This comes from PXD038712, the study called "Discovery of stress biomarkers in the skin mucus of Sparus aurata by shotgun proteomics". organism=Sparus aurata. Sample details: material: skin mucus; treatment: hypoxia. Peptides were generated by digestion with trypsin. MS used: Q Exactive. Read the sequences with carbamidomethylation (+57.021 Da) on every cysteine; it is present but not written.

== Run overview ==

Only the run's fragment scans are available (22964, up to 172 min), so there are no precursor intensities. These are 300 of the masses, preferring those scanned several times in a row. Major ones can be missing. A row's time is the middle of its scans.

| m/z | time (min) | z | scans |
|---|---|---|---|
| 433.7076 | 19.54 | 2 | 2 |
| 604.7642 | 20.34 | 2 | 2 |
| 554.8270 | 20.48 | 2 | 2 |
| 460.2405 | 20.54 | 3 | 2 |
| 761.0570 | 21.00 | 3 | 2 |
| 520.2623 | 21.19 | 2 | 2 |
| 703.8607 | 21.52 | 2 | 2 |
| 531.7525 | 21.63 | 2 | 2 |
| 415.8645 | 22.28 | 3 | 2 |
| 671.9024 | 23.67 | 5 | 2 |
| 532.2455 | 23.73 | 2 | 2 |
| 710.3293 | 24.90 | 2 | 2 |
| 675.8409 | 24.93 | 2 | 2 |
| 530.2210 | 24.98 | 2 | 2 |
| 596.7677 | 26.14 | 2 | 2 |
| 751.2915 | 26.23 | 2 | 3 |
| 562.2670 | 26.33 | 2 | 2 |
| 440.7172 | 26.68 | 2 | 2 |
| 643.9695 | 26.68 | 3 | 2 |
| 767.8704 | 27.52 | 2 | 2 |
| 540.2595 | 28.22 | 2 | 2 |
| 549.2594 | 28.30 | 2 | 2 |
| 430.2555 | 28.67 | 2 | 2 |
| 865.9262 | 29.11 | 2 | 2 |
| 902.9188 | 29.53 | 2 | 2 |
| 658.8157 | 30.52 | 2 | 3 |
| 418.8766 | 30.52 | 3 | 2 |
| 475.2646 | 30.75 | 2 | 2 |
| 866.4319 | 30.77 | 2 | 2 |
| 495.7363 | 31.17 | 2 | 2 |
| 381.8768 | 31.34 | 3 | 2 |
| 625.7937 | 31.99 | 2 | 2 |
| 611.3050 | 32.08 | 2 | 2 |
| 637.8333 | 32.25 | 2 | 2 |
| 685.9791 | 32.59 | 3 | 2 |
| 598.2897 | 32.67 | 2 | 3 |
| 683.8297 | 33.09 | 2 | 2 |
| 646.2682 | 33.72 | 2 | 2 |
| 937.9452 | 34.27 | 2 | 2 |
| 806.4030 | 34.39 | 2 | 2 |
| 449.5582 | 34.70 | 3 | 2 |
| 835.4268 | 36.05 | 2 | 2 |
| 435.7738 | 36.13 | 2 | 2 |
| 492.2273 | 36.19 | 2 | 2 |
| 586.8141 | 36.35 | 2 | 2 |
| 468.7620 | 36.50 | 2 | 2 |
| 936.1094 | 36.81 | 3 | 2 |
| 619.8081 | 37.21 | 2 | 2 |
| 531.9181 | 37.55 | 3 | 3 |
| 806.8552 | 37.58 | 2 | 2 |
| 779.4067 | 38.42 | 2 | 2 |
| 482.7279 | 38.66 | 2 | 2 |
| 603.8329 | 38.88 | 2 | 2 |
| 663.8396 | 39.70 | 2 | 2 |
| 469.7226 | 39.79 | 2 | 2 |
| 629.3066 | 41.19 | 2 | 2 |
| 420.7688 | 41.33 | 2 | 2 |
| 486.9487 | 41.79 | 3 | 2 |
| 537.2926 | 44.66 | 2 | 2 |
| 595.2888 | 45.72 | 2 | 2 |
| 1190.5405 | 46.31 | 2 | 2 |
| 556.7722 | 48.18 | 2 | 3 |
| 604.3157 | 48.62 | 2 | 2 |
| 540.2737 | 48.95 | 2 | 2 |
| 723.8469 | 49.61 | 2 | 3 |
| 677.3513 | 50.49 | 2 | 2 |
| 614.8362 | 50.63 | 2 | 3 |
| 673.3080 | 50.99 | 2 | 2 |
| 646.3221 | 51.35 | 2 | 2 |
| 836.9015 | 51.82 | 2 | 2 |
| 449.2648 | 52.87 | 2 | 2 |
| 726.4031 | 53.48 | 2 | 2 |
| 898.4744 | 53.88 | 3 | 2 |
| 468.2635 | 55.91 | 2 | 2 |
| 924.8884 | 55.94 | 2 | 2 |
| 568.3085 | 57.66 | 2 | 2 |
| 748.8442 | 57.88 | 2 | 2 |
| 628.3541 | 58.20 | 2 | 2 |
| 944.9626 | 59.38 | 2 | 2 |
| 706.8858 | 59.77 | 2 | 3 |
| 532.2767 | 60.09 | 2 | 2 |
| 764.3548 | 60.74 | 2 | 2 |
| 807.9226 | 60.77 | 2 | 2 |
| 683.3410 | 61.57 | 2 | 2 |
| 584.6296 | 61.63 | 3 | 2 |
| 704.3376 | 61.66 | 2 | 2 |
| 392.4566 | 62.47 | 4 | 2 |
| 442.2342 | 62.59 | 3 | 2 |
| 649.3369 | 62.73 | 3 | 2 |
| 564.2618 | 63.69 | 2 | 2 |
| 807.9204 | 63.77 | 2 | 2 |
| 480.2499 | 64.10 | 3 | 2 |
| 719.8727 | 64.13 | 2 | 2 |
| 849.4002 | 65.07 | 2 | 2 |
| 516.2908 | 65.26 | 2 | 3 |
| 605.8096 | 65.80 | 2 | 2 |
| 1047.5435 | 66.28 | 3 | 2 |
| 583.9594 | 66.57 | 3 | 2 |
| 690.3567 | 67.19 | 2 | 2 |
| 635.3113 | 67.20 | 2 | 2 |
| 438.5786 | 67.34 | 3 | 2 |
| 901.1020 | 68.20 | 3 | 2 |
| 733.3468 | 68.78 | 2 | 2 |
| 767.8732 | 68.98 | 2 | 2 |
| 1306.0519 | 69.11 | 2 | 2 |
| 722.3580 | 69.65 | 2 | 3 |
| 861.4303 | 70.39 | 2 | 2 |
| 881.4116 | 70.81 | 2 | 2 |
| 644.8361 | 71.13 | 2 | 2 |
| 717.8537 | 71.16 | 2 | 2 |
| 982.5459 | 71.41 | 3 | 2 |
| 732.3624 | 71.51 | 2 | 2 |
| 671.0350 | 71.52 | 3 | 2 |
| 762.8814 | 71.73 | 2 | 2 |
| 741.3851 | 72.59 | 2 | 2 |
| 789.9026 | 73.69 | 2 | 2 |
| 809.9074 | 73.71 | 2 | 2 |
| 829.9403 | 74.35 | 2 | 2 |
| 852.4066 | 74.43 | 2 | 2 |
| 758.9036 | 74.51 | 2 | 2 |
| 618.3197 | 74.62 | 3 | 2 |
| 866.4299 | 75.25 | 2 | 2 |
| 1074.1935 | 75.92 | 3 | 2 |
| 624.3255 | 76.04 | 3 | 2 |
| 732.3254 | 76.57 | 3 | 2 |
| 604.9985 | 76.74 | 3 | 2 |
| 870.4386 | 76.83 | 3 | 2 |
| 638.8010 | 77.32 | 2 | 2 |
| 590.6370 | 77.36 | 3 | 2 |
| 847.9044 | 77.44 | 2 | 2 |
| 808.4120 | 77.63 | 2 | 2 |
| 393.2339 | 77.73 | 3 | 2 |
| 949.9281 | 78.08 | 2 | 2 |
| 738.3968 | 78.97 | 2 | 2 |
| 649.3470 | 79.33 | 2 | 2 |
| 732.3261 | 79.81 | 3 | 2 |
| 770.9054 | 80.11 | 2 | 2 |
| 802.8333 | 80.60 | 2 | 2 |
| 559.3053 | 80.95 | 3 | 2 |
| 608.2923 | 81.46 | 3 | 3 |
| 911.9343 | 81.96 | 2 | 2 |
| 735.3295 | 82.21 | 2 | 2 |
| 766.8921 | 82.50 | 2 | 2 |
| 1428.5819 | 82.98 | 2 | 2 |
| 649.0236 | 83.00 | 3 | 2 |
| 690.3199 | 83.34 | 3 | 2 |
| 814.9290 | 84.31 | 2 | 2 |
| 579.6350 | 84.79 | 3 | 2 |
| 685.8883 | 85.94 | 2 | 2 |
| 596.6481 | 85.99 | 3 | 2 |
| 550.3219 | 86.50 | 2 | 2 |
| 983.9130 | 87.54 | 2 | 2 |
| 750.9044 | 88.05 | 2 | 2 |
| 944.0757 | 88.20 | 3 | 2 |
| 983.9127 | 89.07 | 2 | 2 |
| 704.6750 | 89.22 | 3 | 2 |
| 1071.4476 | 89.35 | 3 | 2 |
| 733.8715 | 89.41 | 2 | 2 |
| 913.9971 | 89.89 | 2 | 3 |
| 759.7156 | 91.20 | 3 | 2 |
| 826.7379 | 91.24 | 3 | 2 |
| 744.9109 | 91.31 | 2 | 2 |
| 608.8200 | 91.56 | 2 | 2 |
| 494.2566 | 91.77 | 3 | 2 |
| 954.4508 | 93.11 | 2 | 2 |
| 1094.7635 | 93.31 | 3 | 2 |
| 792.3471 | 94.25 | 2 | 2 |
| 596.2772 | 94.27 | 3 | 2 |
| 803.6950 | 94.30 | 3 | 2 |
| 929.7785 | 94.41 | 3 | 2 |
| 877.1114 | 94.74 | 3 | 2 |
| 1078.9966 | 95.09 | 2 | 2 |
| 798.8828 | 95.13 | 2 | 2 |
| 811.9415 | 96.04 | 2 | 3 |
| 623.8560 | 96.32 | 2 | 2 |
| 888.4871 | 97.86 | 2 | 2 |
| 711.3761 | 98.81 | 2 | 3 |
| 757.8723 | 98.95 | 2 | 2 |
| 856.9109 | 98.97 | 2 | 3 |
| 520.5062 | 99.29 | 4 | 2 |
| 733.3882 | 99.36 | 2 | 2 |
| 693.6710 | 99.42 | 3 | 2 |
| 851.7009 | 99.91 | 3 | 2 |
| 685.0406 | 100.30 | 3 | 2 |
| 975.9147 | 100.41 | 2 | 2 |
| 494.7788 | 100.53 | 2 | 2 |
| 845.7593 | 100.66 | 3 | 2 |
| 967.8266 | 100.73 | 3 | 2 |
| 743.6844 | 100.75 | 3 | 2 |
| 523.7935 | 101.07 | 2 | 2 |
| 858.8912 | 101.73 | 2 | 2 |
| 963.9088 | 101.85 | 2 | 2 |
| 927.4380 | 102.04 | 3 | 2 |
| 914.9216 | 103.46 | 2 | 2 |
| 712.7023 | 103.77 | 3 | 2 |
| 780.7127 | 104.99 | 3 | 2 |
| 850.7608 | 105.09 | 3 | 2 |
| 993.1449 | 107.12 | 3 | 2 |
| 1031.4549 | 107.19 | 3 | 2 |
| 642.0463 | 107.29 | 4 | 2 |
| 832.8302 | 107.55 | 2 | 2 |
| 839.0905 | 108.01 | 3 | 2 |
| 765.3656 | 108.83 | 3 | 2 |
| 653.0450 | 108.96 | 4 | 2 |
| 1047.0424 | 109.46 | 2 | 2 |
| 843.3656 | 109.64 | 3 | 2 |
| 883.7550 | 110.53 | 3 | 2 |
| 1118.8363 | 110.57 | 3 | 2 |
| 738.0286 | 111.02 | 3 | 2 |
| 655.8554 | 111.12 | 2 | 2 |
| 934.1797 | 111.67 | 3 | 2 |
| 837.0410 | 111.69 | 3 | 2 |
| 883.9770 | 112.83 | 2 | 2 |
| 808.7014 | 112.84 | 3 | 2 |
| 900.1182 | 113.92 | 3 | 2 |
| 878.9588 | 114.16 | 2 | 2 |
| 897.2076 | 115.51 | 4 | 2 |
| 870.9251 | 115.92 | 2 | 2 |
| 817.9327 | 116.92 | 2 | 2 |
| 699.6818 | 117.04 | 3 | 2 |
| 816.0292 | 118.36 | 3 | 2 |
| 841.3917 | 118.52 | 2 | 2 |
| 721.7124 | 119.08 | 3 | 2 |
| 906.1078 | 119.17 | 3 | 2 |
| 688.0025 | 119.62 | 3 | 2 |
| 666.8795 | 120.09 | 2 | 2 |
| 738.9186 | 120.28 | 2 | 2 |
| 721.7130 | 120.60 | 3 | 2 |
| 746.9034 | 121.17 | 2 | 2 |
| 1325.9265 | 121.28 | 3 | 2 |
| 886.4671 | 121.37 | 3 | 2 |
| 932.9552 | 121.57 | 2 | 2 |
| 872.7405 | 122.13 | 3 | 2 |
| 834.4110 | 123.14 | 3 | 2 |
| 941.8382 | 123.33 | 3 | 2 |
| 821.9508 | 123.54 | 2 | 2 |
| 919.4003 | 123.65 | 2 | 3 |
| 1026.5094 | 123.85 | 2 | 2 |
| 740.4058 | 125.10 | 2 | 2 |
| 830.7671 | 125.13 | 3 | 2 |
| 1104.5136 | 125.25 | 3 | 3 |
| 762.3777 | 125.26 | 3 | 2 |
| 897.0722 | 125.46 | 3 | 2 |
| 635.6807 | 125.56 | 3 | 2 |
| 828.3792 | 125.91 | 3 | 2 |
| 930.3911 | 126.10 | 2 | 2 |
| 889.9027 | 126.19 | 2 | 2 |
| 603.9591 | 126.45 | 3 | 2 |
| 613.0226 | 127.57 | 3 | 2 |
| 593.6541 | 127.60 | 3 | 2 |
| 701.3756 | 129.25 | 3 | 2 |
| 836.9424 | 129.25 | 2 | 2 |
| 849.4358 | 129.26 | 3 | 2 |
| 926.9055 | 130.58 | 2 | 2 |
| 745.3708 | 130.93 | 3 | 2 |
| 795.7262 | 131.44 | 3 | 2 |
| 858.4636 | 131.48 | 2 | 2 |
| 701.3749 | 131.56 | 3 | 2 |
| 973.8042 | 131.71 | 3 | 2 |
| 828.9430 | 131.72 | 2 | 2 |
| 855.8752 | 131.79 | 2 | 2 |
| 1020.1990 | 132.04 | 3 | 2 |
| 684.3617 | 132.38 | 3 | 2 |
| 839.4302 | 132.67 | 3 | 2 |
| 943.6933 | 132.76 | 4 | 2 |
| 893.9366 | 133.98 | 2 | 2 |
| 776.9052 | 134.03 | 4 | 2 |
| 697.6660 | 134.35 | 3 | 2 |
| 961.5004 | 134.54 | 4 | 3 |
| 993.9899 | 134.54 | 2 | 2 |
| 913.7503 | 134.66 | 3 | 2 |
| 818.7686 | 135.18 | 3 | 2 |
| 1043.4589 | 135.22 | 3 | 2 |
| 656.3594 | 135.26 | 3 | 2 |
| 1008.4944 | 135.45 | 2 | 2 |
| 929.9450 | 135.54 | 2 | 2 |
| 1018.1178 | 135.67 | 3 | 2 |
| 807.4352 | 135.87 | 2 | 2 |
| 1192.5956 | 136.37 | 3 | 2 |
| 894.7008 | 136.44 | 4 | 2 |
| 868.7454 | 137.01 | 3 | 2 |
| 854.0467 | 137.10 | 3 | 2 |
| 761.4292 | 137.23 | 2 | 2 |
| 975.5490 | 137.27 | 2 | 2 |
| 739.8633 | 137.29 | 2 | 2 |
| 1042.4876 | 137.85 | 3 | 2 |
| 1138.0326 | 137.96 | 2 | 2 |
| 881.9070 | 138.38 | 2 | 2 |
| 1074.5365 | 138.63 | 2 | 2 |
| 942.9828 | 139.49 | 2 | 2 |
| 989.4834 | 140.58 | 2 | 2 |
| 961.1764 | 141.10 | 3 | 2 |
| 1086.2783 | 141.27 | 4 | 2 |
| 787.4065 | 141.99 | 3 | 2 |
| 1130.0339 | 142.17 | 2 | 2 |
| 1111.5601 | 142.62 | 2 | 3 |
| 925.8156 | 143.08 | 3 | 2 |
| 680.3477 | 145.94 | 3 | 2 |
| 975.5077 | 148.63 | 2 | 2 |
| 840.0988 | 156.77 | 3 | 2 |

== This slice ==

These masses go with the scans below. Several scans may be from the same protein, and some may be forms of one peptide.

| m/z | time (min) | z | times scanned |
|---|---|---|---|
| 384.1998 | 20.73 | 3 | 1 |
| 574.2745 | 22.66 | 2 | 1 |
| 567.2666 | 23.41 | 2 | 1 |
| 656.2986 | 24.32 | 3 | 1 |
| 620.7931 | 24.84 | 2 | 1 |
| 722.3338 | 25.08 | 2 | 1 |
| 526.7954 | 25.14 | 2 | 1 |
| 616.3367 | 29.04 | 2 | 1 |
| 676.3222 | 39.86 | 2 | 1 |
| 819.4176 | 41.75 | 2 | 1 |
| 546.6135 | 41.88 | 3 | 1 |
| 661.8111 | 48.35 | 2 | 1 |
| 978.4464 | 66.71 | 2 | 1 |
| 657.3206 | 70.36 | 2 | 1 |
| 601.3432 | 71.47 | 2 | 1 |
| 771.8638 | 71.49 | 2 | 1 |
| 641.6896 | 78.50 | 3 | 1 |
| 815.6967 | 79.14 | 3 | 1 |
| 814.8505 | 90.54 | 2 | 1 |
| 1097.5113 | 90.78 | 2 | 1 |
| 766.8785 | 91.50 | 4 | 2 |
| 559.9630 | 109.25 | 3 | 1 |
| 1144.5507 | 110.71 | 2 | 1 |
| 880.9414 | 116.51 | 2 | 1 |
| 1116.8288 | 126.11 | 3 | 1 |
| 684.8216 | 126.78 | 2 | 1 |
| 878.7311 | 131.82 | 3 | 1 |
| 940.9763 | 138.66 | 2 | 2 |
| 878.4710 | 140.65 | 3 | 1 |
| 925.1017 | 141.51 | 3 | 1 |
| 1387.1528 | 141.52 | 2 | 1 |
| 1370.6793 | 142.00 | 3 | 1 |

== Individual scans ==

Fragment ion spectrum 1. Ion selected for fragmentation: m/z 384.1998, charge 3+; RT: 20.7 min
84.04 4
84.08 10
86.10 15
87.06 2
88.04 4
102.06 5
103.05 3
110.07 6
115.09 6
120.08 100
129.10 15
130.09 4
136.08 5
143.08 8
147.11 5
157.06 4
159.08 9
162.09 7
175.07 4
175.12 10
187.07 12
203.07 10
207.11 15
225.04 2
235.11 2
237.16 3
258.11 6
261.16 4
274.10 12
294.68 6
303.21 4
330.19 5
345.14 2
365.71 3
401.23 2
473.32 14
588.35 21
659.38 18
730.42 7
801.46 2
Sequences that fit:
#1 FSDAAAN[+0.9840]GIKR (high)
Source protein: Zgc:152830 (zgc:152830, A0A671U9K6)
Ion assignments:
y(1)	175.12
y(2)	303.21
y(4)	473.32
y(4)^2	237.16
y(5)	588.35
y(5)^2	294.68
y(6)	659.38
y(6)^2	330.19
y(7)	730.42
y(7)^2	365.71
y(8)	801.46
y(8)^2	401.23
b(2)	235.11
a(2)	207.11
internal AA-CO	115.09
internal AA	143.08
internal DA-CO	159.08
internal SD-CO	175.07
internal DA	187.07
internal SD	203.07
internal DAA	258.11
internal SDA	274.10
internal SDAA	345.14
imm K-NH3	84.08
imm L/I	86.10
imm D	88.04
imm F	120.08

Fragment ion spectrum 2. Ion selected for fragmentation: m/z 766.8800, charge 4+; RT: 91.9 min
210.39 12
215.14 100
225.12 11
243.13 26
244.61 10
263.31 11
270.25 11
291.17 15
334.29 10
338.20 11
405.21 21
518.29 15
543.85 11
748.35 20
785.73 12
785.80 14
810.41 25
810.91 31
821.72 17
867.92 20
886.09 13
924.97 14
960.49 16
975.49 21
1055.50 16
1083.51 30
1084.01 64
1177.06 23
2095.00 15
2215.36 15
Sequences that fit:
#1 EILGTAQSVGCTIDGRPPHDVIDDINSGK (fairly high)
Source protein: Large ribosomal subunit protein uL11 (RPL12, A0A671X112)
Ion assignments:
y(3)	291.17
y(4)	405.21
y(5)	518.29
y(7)	748.35
y(9)	960.49
y(15)^2	810.41
y(16)^2	867.92
y(20)^2	1083.51
b(2)	243.13
b(2)-H2O	225.12
b(3)-H2O	338.20
a(2)	215.14
y(15)^2+i	810.91
y(20)^2+i	1084.01

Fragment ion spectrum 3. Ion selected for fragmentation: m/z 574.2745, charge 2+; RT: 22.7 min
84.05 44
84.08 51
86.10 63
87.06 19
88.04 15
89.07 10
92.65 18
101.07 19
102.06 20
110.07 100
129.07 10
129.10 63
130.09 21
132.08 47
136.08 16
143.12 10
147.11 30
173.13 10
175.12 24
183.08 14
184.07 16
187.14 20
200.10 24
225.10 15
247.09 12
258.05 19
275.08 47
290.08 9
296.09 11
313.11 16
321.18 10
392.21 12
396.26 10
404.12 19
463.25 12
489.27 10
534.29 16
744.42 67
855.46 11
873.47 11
Sequences that fit:
#1 NCEPLAAASSK (high)
Source protein: RNA transcription, translation and transport factor protein (RTRAF, A0A671U7G7)
Ion assignments:
y(1)	147.11
y(3)	321.18
y(4)	392.21
y(5)	463.25
y(6)	534.29
y(8)	744.42
y(9)	873.47
b(2)	275.08
b(3)	404.12
y(1)-H2O	129.10
y(1)-NH3	130.09
y(9)-H2O	855.46
b(2)-NH3	258.05
a(1)	87.06
a(2)	247.09
imm E-H2O	84.05
imm K-NH3	84.08
imm L/I	86.10
imm E	102.06

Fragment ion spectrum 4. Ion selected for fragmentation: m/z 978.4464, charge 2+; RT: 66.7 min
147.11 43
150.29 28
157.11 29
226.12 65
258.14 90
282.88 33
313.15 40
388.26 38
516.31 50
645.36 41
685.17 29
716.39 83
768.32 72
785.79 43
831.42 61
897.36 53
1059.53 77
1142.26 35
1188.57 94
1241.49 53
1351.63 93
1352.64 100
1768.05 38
Sequences that fit:
#1 [-17.0265]-QYSDKYEEVDAEQLQK (high)
Source protein: Zgc:136872 (LOC115565930, A0A671WMB8)
Ion assignments:
y(1)	147.11
y(3)	388.26
y(4)	516.31
y(5)	645.36
y(6)	716.39
y(7)	831.42
y(9)	1059.53
y(10)	1188.57
y(11)	1351.63
b(6)	768.32
b(7)	897.36
y(2)-NH3	258.14
y(11)+i	1352.64

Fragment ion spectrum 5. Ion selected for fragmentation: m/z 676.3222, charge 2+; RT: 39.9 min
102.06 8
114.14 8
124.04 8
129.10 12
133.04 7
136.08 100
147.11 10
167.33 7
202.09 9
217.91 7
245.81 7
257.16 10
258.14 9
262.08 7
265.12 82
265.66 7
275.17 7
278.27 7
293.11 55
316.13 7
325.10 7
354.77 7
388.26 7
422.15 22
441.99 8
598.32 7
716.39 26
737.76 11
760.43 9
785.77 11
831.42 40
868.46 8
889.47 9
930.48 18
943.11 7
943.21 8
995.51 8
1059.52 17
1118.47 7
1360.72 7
Compared with scan 4, this peptide measures about 604.25 Da lighter. Shared peaks include that scan's y(1), y(3), y(6), y(7) and y(9). Shifted by that mass: scan 4's b(7) to 293.11 (b(2) here).
Sequences that fit:
#1 YEEVDAEQLQK (high)
Source protein: Zgc:136872 (LOC115565930, A0A671WMB8)
Ion assignments:
y(1)	147.11
y(2)	275.17
y(3)	388.26
y(6)	716.39
y(7)	831.42
y(8)	930.48
y(9)	1059.52
b(2)	293.11
b(3)	422.15
y(1)-H2O	129.10
y(2)-H2O	257.16
y(2)-NH3	258.14
a(2)	265.12
imm E	102.06
imm Y	136.08

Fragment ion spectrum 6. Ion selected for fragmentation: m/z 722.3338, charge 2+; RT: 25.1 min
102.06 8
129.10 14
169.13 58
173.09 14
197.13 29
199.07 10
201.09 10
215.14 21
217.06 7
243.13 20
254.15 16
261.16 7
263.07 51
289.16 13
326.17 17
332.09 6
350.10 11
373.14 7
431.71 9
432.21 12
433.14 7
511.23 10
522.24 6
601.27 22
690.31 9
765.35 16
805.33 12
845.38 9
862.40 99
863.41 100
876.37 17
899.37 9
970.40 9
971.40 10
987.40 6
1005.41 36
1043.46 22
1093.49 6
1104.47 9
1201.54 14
Sequences that fit:
#1 LEPVEADEGNENK (high)
Source protein: deoxyhypusine synthase (DHPS, A0A671WRX9)
Ion assignments:
y(2)	261.16
y(6)	690.31
y(7)	805.33
y(8)	876.37
y(9)	1005.41
y(10)	1104.47
y(11)	1201.54
y(11)^2	601.27
b(2)	243.13
y(1)-H2O	129.10
y(9)-H2O	987.40
a(2)	215.14
internal EPV	326.17
internal ADEG	373.14
imm E	102.06

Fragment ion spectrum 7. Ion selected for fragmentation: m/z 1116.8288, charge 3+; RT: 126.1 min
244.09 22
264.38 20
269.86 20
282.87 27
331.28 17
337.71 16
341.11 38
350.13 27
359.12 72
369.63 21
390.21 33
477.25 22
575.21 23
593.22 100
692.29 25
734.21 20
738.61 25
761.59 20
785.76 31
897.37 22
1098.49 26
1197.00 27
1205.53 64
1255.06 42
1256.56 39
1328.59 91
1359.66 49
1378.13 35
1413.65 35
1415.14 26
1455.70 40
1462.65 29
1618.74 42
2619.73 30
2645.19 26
Sequences that fit:
#1 N[+0.9840]GADYAVFVNTGQEFDGSDSGARPDEAVSWGK isolated at M+1 (fairly high)
Source protein: deoxyhypusine synthase (DHPS, A0A671WRX9)
Ion assignments:
y(3)	390.21
y(4)	477.25
y(13)	1359.66
y(16)	1618.74
y(23)^2	1205.53
y(24)^2	1255.06
y(25)^2	1328.59
y(26)^2	1378.13
y(27)^2	1413.65
b(3)	244.09
b(4)	359.12
b(6)	593.22
b(7)	692.29
b(4)-H2O	341.11
b(6)-H2O	575.21
internal ADY	350.13

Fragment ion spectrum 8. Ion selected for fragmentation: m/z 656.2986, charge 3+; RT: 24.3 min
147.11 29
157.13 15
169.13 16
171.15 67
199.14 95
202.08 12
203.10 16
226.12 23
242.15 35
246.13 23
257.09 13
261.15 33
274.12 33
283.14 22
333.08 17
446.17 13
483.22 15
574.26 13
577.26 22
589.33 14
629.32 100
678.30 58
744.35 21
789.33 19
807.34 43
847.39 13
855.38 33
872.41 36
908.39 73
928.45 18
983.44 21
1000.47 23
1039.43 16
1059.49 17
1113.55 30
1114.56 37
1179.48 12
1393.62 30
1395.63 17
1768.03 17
Sequences that fit:
#1 LCGDKPVGTMTETSNDNK (high)
Source protein: Suppressor of tumorigenicity 14 protein homolog (st14a, A0A671XMG9)
Ion assignments:
y(1)	147.11
y(2)	261.15
y(5)	577.26
y(6)	678.30
y(7)	807.34
y(8)	908.39
y(9)	1039.43
y(13)	1393.62
y(16)^2	847.39
b(2)	274.12
b(4)	446.17
b(5)	574.26
b(9)	928.45
b(10)	1059.49
y(7)-H2O	789.33
y(11)-H2O	1179.48
a(2)	246.13
internal SN	202.08
internal CGD	333.08
Likely interfering peptide: VVLQQDPQQEK, charge 2, m/z 656.35; its peaks: b(2) 199.14, y(5) 629.32, y(6) 744.35, y(7) 872.41, y(8) 1000.47, y(9) 1113.55

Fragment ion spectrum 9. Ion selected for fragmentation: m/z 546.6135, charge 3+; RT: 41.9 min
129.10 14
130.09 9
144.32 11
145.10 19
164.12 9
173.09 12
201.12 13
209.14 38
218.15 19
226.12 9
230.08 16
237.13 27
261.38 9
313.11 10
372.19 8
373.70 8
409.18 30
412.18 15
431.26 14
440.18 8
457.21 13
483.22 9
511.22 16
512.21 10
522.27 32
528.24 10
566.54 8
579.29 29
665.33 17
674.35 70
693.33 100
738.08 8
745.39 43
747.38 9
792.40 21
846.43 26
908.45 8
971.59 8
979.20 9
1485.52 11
Sequences that fit:
#1 HVGDLGNVTAGADNVAK (high)
Source protein: Superoxide dismutase [Cu-Zn] (Cu-Zn-SOD, M9NZV8)
Ion assignments:
y(2)	218.15
y(4)	431.26
y(7)	674.35
y(8)	745.39
y(9)	846.43
b(2)	237.13
b(4)	409.18
b(5)	522.27
b(6)	579.29
b(7)	693.33
b(8)	792.40
y(1)-H2O	129.10
y(1)-NH3	130.09
y(2)-NH3	201.12
a(2)	209.14
a(7)	665.33
internal TA-CO	145.10
internal TA	173.09
internal DN	230.08
internal GNVT	372.19

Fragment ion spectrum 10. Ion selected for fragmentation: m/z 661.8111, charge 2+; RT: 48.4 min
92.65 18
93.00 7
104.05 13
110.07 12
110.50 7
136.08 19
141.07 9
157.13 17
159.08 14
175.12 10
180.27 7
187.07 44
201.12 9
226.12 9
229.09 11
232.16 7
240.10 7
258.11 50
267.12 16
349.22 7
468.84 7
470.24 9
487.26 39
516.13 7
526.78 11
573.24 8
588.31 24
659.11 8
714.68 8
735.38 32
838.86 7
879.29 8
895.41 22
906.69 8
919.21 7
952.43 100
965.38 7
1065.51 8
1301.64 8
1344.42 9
Sequences that fit:
#1 GEAIGCFTPQSR (high)
Source protein: Plakophilin 3a (PKP3, A0A671U4I6)
Ion assignments:
y(1)	175.12
y(4)	487.26
y(5)	588.31
y(6)	735.38
y(7)	895.41
y(8)	952.43
y(9)	1065.51
b(2)	187.07
b(3)	258.11
y(4)-NH3	470.24
b(3)-H2O	240.10
a(2)	159.08
internal PQ	226.12

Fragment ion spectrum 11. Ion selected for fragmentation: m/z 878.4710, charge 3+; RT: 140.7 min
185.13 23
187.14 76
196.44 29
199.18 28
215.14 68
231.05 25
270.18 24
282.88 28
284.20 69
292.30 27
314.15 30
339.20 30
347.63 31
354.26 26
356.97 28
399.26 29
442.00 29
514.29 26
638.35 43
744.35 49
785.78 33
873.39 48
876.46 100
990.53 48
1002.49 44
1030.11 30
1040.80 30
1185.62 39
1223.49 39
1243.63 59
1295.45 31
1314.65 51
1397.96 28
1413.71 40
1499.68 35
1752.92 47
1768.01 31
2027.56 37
Sequences that fit:
#1 VALIEEGGIPQLVEALKEPDDELR (fairly high)
Source protein: Plakophilin 3a (PKP3, A0A671U4I6)
Ion assignments:
y(6)	744.35
y(7)	873.39
y(10)	1185.62
y(11)	1314.65
y(12)	1413.71
y(15)^2	876.46
b(3)	284.20
internal IPQ	339.20
internal PQLVEA	638.35

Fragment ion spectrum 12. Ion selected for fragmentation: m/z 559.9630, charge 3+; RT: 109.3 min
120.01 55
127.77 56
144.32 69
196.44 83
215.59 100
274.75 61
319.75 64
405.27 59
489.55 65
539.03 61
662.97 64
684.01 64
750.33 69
Sequences that fit:
#1 NLCAQYLRQAEALK (low)
Source protein: Nonsense-mediated mRNA decay factor (SMG7, A0A671U3V2), if the peptide is right
Ion assignments:
b(6)	750.33

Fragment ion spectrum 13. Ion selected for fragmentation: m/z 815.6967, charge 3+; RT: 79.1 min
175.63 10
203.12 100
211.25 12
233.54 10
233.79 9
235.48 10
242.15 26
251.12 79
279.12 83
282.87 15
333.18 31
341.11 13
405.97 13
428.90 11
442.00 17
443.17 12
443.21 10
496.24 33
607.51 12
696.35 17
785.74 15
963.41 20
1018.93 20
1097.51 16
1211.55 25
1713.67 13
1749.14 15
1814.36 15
Sequences that fit:
#1 FMIQGGDFSNHNGTGGESIYGEK (fairly high)
Source protein: Peptidyl-prolyl cis-trans isomerase D (PPID, A0A671VRQ6)
Ion assignments:
y(3)	333.18
y(4)	496.24
y(6)	696.35
y(11)	1097.51
y(12)	1211.55
y(19)^2	963.41
b(2)	279.12
y(20)-NH3^2	1018.93
a(2)	251.12
internal IQ	242.15

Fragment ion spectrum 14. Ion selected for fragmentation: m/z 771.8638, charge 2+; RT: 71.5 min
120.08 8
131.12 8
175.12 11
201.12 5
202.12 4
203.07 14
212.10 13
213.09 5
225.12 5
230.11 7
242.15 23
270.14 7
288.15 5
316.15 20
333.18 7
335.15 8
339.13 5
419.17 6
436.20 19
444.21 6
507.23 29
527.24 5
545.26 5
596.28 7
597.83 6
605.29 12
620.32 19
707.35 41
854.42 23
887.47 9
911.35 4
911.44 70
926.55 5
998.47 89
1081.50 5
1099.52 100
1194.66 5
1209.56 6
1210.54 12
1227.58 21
Sequences that fit:
#1 SDIQTSGFSLATCR (high)
Source protein: Calpain-2 catalytic subunit (CAPN2, A0A671TE09)
Ion assignments:
y(1)	175.12
y(2)	335.15
y(3)	436.20
y(4)	507.23
y(5)	620.32
y(6)	707.35
y(7)	854.42
y(8)	911.44
y(9)	998.47
y(10)	1099.52
y(11)	1227.58
b(2)	203.07
b(3)	316.15
b(4)	444.21
b(5)	545.26
y(3)-NH3	419.17
y(10)-H2O	1081.50
y(11)-H2O	1209.56
y(11)-NH3	1210.54
y(11)-H2O^2	605.29
b(5)-H2O	527.24
a(3)	288.15
internal SL	201.12
internal QT-CO	202.12
internal QT-H2O	212.10
internal QT	230.11
internal IQ	242.15
imm F	120.08

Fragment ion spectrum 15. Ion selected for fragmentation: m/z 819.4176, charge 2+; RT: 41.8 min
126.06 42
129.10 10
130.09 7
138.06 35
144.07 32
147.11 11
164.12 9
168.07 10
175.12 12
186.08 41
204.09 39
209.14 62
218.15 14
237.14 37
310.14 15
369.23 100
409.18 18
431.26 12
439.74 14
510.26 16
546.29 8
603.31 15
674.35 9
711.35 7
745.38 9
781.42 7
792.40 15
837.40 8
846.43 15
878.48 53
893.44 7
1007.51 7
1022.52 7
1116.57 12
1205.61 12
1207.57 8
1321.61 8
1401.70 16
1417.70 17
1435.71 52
The same neutral mass as scan 9, at another charge and at about the same time. The peaks in common include scan 9's b(2), b(4), b(8), y(2), y(4), y(7), y(8) and y(9).
Sequences that fit:
#1 HVGDLGNVTAGADNVAK (high)
Source protein: Superoxide dismutase [Cu-Zn] (Cu-Zn-SOD, M9NZV8)
Ion assignments:
y(1)	147.11
y(2)	218.15
y(4)	431.26
y(5)	546.29
y(7)	674.35
y(8)	745.38
y(9)	846.43
y(12)	1116.57
y(15)	1401.70
b(2)	237.14
b(4)	409.18
b(8)	792.40
b(9)	893.44
b(13)	1207.57
b(14)	1321.61
y(1)-H2O	129.10
y(1)-NH3	130.09
a(2)	209.14

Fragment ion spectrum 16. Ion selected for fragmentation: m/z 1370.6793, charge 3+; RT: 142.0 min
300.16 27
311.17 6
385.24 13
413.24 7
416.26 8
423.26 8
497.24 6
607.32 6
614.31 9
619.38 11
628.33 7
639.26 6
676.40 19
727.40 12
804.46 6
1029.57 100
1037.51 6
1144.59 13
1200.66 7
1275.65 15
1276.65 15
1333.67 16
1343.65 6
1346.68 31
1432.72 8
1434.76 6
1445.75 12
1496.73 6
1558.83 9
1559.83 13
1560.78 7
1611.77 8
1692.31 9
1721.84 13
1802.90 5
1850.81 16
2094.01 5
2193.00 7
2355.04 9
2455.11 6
Sequences that fit:
#1 LADISQVYTQN[+0.9840]AEMRPLGCCM[+15.9949]ILVAIDPQQGPVLYK isolated at M+1 (low)
#2 LADISQVYTQ[+0.9840]NAEMRPLGCCM[+15.9949]ILVAIDPQQGPVLYK isolated at M+1 (very low)
#3 LADISQVYTQNAEM[+15.9949]RPLGCCMILVAIDPQQGPVLYK isolated at M+2 (very low)
#4 LADISQVYTQNAEMRPLGCCM[+15.9949]ILVAIDPQQGPVLYK isolated at M+2 (very low)
Source protein: Proteasome subunit alpha type (LOC115597562, A0A671UPK0)
Ion assignments for the leading candidate:
y(3)	423.26
y(5)	619.38
y(6)	676.40
y(7)	804.46
y(9)	1029.57
y(10)	1144.59
b(3)	300.16
b(4)	413.24
b(6)	628.33
b(7)	727.40
a(4)	385.24
internal PQQGPV	607.32

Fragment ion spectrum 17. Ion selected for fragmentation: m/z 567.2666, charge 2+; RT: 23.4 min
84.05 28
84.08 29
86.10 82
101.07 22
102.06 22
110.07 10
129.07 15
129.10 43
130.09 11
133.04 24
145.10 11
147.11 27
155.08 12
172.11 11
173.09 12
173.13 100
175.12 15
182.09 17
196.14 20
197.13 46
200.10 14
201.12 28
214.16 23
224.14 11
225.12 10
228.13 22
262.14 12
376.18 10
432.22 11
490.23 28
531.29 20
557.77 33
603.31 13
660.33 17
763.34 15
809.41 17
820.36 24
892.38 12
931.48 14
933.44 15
Sequences that fit:
#1 QLECLNNDK (high)
Source protein: Intermediate filament protein ON3-like (LOC115585627, A0A671YCQ4)
Ion assignments:
y(1)	147.11
y(2)	262.14
y(3)	376.18
y(4)	490.23
y(5)	603.31
y(6)	763.34
y(7)	892.38
y(1)-H2O	129.10
y(1)-NH3	130.09
b(2)-H2O	224.14
b(2)-NH3	225.12
a(1)	101.07
a(2)	214.16
imm E-H2O	84.05
imm K-NH3	84.08
imm L/I	86.10
imm E	102.06
imm C(cam)	133.04

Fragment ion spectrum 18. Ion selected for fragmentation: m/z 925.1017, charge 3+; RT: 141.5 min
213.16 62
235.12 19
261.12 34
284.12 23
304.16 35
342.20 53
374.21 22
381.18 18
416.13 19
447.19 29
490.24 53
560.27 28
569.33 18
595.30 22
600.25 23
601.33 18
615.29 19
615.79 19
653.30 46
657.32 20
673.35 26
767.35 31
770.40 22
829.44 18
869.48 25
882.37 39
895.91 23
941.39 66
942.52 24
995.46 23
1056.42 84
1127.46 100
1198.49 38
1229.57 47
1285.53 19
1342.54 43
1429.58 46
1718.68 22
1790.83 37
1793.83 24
Sequences that fit:
#1 VIEINPYLLGTMSGSAADCQYWER (high)
Source protein: Proteasome subunit beta (PSMB8, A0A671XE65)
Ion assignments:
y(2)	304.16
y(3)	490.24
y(4)	653.30
y(6)	941.39
y(7)	1056.42
y(8)	1127.46
y(9)	1198.49
y(10)	1285.53
y(11)	1342.54
y(12)	1429.58
y(15)	1718.68
b(2)	213.16
b(3)	342.20
b(5)	569.33
b(7)	829.44
b(8)	942.52
internal PY	261.12
internal PYL	374.21

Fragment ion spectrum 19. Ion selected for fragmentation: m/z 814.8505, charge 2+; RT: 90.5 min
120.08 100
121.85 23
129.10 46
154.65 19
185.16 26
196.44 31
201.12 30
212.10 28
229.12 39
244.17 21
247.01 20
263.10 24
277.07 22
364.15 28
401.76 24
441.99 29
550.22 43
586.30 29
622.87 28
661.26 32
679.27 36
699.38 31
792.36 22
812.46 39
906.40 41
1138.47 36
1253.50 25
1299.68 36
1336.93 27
Sequences that fit:
#1 LDFDTMNLEENCK (high)
Source protein: Suppressor of tumorigenicity 14 protein homolog (st14a, A0A671XMG9)
Ion assignments:
y(4)	550.22
y(5)	679.27
y(6)	792.36
y(7)	906.40
y(9)	1138.47
y(10)	1253.50
b(2)	229.12
y(1)-H2O	129.10
y(5)-H2O	661.26
a(2)	201.12
internal DF	263.10
internal FDT	364.15
imm F	120.08

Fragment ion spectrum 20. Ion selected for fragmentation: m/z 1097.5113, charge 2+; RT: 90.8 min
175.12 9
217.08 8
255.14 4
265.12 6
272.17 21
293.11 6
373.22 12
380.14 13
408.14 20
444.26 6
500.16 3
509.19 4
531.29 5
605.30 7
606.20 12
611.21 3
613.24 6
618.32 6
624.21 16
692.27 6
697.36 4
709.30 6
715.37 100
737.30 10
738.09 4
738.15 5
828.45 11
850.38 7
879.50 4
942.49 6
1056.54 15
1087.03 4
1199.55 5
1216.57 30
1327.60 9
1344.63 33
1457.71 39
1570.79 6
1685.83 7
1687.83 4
Sequences that fit:
#1 SEYEDILQCNNLPSSATPR (high)
Source protein: Zgc:152830 (zgc:152830, A0A671U9K6)
Ion assignments:
y(1)	175.12
y(2)	272.17
y(3)	373.22
y(4)	444.26
y(5)	531.29
y(6)	618.32
y(7)	715.37
y(8)	828.45
y(9)	942.49
y(10)	1056.54
y(11)	1216.57
y(12)	1344.63
y(13)	1457.71
y(14)	1570.79
y(15)	1685.83
b(2)	217.08
b(3)	380.14
b(4)	509.19
b(5)	624.21
b(6)	737.30
b(7)	850.38
y(2)-NH3	255.14
y(7)-H2O	697.36
y(11)-NH3	1199.55
y(12)-NH3	1327.60
b(5)-H2O	606.20
a(6)	709.30
internal EY-CO	265.12
internal EY	293.11
internal YED	408.14

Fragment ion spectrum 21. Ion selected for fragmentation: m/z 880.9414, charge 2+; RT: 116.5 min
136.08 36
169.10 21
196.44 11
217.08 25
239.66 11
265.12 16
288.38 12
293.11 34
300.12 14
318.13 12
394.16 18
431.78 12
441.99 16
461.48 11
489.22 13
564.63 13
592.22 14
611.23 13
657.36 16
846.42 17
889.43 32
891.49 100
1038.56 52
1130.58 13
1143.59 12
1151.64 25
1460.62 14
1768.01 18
Sequences that fit:
#1 TDTYELFPATFQTVK (fairly high)
Source protein: Hephaestin (CP, A0A671YT73)
Ion assignments:
y(8)	891.49
y(9)	1038.56
y(10)	1151.64
b(2)	217.08
b(3)	318.13
b(3)-H2O	300.12
b(5)-H2O	592.22
internal PA	169.10
internal TY	265.12
internal YE	293.11
internal TYE	394.16
imm Y	136.08

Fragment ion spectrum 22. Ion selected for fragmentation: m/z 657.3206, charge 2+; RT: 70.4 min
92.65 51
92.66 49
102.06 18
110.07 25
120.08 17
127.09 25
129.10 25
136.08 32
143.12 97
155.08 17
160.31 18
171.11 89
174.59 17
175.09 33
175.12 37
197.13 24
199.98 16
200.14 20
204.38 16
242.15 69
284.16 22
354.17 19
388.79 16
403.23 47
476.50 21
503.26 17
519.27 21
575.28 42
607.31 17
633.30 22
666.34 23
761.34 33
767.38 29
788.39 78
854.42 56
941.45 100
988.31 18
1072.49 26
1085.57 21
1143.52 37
Sequences that fit:
#1 AVAMSSTFVNMR (high)
Source protein: calpain-2 (LOC115597148, A0A671YNN8)
Ion assignments:
y(1)	175.12
y(4)	519.27
y(5)	666.34
y(6)	767.38
y(7)	854.42
y(8)	941.45
y(9)	1072.49
y(10)	1143.52
b(2)	171.11
b(3)	242.15
a(2)	143.12
imm F	120.08

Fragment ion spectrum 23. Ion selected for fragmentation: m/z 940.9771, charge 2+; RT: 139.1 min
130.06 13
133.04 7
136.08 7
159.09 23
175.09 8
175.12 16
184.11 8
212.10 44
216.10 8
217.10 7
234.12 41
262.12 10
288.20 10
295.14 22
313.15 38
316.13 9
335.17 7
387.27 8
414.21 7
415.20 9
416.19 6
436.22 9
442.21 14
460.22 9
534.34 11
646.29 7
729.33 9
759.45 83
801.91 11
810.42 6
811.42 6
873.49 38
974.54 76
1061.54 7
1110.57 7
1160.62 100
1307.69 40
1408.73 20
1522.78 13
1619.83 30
Sequences that fit:
#1 NFPNTFWTNPQFVIR (high)
Source protein: Calpain-2 catalytic subunit (CAPN2, A0A671TE09)
Ion assignments:
y(1)	175.12
y(2)	288.20
y(3)	387.27
y(4)	534.34
y(6)	759.45
y(7)	873.49
y(8)	974.54
y(9)	1160.62
y(10)	1307.69
y(11)	1408.73
y(12)	1522.78
y(13)	1619.83
y(13)^2	810.42
b(2)	262.12
y(13)-NH3^2	801.91
a(2)	234.12
internal PN-CO	184.11
internal PN	212.10
internal NT	216.10
internal PNT-H2O	295.14
internal PNT	313.15
internal FPNT	460.22
internal PNTFW	646.29
imm W	159.09

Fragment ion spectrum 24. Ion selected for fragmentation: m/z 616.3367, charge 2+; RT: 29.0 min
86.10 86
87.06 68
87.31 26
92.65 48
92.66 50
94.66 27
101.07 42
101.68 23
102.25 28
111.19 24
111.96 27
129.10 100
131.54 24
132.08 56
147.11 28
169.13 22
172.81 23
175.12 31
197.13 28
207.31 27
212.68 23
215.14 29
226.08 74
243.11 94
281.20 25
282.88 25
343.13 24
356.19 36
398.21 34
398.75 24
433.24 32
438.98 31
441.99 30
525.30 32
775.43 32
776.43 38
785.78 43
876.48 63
Sequences that fit:
#1 NQITTLQSQAK (high)
Source protein: Nonsense-mediated mRNA decay factor (SMG7, A0A671U3V2)
Ion assignments:
y(1)	147.11
y(4)	433.24
y(7)	775.43
y(8)	876.48
b(2)	243.11
b(3)	356.19
y(1)-H2O	129.10
b(2)-NH3	226.08
a(1)	87.06
imm L/I	86.10
imm Q	101.07

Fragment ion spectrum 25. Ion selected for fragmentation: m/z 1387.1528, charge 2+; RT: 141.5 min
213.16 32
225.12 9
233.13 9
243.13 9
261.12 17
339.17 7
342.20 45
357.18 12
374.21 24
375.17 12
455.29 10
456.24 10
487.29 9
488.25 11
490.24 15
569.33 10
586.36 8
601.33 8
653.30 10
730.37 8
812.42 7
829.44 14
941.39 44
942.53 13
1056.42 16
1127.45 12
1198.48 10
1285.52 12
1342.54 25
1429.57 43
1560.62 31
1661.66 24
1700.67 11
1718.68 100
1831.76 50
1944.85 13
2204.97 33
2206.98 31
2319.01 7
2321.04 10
Same neutral mass as scan 18, in a different charge state and at about the same time. The peaks in common include scan 18's y(6), y(7), y(8), y(9), y(10), y(11), y(12) and y(15).
Sequences that fit:
#1 VIEINPYLLGTMSGSAADCQYWER (high)
Source protein: Proteasome subunit beta (PSMB8, A0A671XE65)
Ion assignments:
y(3)	490.24
y(4)	653.30
y(6)	941.39
y(7)	1056.42
y(8)	1127.45
y(9)	1198.48
y(10)	1285.52
y(11)	1342.54
y(12)	1429.57
y(13)	1560.62
y(14)	1661.66
y(15)	1718.68
y(16)	1831.76
y(17)	1944.85
y(19)	2204.97
y(20)	2319.01
b(2)	213.16
b(3)	342.20
b(4)	455.29
b(5)	569.33
b(7)	829.44
b(8)	942.53
y(15)-H2O	1700.67
b(7)-NH3	812.42
internal IE-H2O	225.12
internal PY-CO	233.13
internal IE	243.13
internal PY	261.12
internal EIN-H2O	339.17
internal EIN	357.18
internal PYL	374.21
internal NPY	375.17
internal PYLL	487.29
internal INPY	488.25

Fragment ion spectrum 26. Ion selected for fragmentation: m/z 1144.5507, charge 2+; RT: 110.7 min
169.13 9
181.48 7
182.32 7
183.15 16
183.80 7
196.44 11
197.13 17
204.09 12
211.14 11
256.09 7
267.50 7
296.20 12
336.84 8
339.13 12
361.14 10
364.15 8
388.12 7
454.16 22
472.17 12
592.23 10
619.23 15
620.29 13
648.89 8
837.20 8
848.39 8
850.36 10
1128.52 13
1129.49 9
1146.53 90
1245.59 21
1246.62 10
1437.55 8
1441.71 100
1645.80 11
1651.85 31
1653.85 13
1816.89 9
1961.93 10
Sequences that fit:
#1 ESGTDFPIPVVPTVNDNETEK (fairly high)
Source protein: Septin-type G domain-containing protein (septin4b, A0A671WZY4)
Ion assignments:
y(5)	620.29
y(10)	1146.53
y(11)	1245.59
y(13)	1441.71
y(15)	1651.85
y(10)-H2O	1128.52
y(10)-NH3	1129.49
b(3)-H2O	256.09
b(5)-H2O	472.17
b(6)-H2O	619.23
internal PV-CO	169.13
internal PI-CO	183.15
internal PV	197.13
internal PI	211.14
internal PVV	296.20
internal SGTD	361.14
internal TDF	364.15

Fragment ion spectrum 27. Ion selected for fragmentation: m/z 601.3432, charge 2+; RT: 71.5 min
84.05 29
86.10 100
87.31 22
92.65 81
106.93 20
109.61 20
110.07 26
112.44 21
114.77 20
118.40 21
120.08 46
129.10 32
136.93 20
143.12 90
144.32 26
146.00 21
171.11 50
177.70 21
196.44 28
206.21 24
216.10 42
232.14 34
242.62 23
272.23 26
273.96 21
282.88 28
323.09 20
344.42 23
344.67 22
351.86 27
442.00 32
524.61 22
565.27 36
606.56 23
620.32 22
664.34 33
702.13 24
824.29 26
Sequences that fit: unassigned

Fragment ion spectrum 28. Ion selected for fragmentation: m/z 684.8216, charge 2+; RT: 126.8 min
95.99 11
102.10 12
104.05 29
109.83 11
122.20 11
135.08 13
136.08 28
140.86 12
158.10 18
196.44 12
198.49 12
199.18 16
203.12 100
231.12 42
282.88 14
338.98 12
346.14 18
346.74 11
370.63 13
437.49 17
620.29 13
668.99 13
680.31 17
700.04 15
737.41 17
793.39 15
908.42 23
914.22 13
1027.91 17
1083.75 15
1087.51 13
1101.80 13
Sequences that fit:
#1 MVMVDLLCEMK (fairly high)
Source protein: Zgc:152830 (zgc:152830, A0A671U9K6)
Ion assignments:
y(5)	680.31
y(6)	793.39
y(7)	908.42
b(2)	231.12
a(2)	203.12
internal MVD	346.14
imm M	104.05

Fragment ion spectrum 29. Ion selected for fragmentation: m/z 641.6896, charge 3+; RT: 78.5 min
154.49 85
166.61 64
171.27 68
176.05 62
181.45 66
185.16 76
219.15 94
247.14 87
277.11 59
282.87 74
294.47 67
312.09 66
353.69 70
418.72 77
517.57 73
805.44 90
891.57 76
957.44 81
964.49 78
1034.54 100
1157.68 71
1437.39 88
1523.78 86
Sequences that fit: unknown

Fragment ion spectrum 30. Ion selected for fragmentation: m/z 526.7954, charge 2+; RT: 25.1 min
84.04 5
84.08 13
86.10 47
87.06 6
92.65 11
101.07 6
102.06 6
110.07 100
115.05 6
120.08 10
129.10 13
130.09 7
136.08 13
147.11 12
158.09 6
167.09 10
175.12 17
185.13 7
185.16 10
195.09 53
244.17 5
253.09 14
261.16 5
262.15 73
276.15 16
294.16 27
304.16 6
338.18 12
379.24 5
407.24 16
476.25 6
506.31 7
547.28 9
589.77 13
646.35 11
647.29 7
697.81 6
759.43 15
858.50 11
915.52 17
Sequences that fit:
#1 HGVIVAVDSR (high)
Source protein: Proteasome subunit beta (PSMB8, A0A671XE65)
Ion assignments:
y(1)	175.12
y(2)	262.15
y(4)	476.25
y(5)	547.28
y(6)	646.35
y(7)	759.43
y(8)	858.50
y(9)	915.52
b(2)	195.09
b(3)	294.16
b(4)	407.24
b(5)	506.31
y(1)-NH3	158.09
b(3)-H2O	276.15
a(2)	167.09
a(4)	379.24
imm L/I	86.10
imm H	110.07

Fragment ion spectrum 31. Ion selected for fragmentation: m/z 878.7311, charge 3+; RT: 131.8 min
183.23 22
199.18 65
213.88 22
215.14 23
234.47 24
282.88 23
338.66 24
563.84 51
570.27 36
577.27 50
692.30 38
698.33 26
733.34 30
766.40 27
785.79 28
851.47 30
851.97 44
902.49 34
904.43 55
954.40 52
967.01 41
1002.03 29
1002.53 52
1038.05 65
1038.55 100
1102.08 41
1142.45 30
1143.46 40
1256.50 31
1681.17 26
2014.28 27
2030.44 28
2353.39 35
Sequences that fit:
#1 IIPTLEEYQQYNGMDFDCELR (fairly high)
Source protein: Heterogeneous nuclear ribonucleoprotein K (HNRNPK, A0A671V346)
Ion assignments:
y(4)	577.27
y(5)	692.30
y(7)	954.40
y(9)	1142.45
y(10)	1256.50
a(2)	199.18
internal PTLEE	570.27
internal PTLEEY	733.34
y(9)+i	1143.46

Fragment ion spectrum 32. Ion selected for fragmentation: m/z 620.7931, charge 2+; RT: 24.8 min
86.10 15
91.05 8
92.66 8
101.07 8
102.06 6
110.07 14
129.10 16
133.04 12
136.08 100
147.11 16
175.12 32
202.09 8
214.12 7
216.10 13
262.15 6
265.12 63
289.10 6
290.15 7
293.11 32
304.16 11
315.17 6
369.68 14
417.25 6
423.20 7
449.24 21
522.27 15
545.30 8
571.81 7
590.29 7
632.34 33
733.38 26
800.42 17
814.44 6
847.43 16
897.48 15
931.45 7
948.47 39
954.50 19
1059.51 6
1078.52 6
Sequences that fit:
#1 YETNTSQLER (high)
Source protein: 1-phosphatidylinositol 4,5-bisphosphate phosphodiesterase (PLCB3, A0A671Z142)
Ion assignments:
y(1)	175.12
y(2)	304.16
y(3)	417.25
y(4)	545.30
y(5)	632.34
y(6)	733.38
y(7)	847.43
y(8)	948.47
b(2)	293.11
y(8)-NH3	931.45
y(9)-H2O	1059.51
a(2)	265.12
internal TN	216.10
imm L/I	86.10
imm Q	101.07
imm E	102.06
imm Y	136.08

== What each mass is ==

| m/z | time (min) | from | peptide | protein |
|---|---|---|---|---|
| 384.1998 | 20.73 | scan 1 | FSDAAAN[+0.9840]GIKR | Zgc:152830 (A0A671U9K6) |
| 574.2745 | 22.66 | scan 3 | NCEPLAAASSK | RTRAF |
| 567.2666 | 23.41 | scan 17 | QLECLNNDK | Intermediate filament protein ON3-like (A0A671YCQ4) |
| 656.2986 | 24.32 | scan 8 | LCGDKPVGTMTETSNDNK | st14a |
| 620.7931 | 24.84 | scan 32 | YETNTSQLER | PLCB3 |
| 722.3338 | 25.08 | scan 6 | LEPVEADEGNENK | DHPS |
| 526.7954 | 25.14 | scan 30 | HGVIVAVDSR | PSMB8 |
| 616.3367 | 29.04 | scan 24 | NQITTLQSQAK | SMG7 |
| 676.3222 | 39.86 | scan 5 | YEEVDAEQLQK | Zgc:136872 (A0A671WMB8) |
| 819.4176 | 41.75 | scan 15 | HVGDLGNVTAGADNVAK | Cu-Zn-SOD |
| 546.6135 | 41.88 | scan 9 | HVGDLGNVTAGADNVAK | Cu-Zn-SOD |
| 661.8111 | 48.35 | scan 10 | GEAIGCFTPQSR | PKP3 |
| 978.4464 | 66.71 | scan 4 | [-17.0265]-QYSDKYEEVDAEQLQK | Zgc:136872 (A0A671WMB8) |
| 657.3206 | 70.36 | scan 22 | AVAMSSTFVNMR | calpain-2 (A0A671YNN8) |
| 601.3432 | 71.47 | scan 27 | unassigned | - |
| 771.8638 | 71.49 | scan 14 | SDIQTSGFSLATCR | CAPN2 |
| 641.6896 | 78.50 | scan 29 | unassigned | - |
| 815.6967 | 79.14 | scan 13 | FMIQGGDFSNHNGTGGESIYGEK | PPID |
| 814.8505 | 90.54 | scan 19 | LDFDTMNLEENCK | st14a |
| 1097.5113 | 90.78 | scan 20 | SEYEDILQCNNLPSSATPR | Zgc:152830 (A0A671U9K6) |
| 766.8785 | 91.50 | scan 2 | EILGTAQSVGCTIDGRPPHDVIDDINSGK | RPL12 |
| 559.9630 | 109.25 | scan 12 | NLCAQYLRQAEALK (uncertain) | SMG7, if the peptide is right |
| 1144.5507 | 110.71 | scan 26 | ESGTDFPIPVVPTVNDNETEK | septin4b |
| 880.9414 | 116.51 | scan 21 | TDTYELFPATFQTVK | Hephaestin (A0A671YT73) |
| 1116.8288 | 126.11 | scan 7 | N[+0.9840]GADYAVFVNTGQEFDGSDSGARPDEAVSWGK isolated at M+1 | DHPS |
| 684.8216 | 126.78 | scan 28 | MVMVDLLCEMK | Zgc:152830 (A0A671U9K6) |
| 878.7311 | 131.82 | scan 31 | IIPTLEEYQQYNGMDFDCELR | HNRNPK |
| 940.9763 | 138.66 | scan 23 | NFPNTFWTNPQFVIR | CAPN2 |
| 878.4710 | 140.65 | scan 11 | VALIEEGGIPQLVEALKEPDDELR | PKP3 |
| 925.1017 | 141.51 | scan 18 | VIEINPYLLGTMSGSAADCQYWER | PSMB8 |
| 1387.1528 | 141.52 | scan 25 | VIEINPYLLGTMSGSAADCQYWER | PSMB8 |
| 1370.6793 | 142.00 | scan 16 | LADISQVYTQN[+0.9840]AEMRPLGCCM[+15.9949]ILVAIDPQQGPVLYK isolated at M+1 (modification uncertain) | Proteasome subunit alpha type (A0A671UPK0) |

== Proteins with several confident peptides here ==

- Scans 1, 20 and 28: 3 peptides of Zgc:152830 (zgc:152830, A0A671U9K6). These scans cover residues 88-98, 352-362 and 437-455 of its 517 residues.
- Scans 4 and 5: 2 peptides of Zgc:136872 (LOC115565930, A0A671WMB8). These scans cover residues 578-593 of its 736 residues.
- Scans 6 and 7: 2 peptides of deoxyhypusine synthase (DHPS, A0A671WRX9). These scans cover residues 70-82 and 294-325 of its 388 residues.
- Scans 8 and 19: 2 peptides of Suppressor of tumorigenicity 14 protein homolog (st14a, A0A671XMG9). These scans cover residues 250-262 and 403-420 of its 848 residues.
- Scans 10 and 11: 2 peptides of Plakophilin 3a (PKP3, A0A671U4I6). These scans cover residues 446-469 and 612-623 of its 847 residues.
- Scans 14 and 23: 2 peptides of Calpain-2 catalytic subunit (CAPN2, A0A671TE09). These scans cover residues 377-391 and 562-575 of its 691 residues.
- Scans 18, 25 and 30: 2 peptides of Proteasome subunit beta (PSMB8, A0A671XE65). These scans cover residues 81-90 and 105-128 of its 275 residues.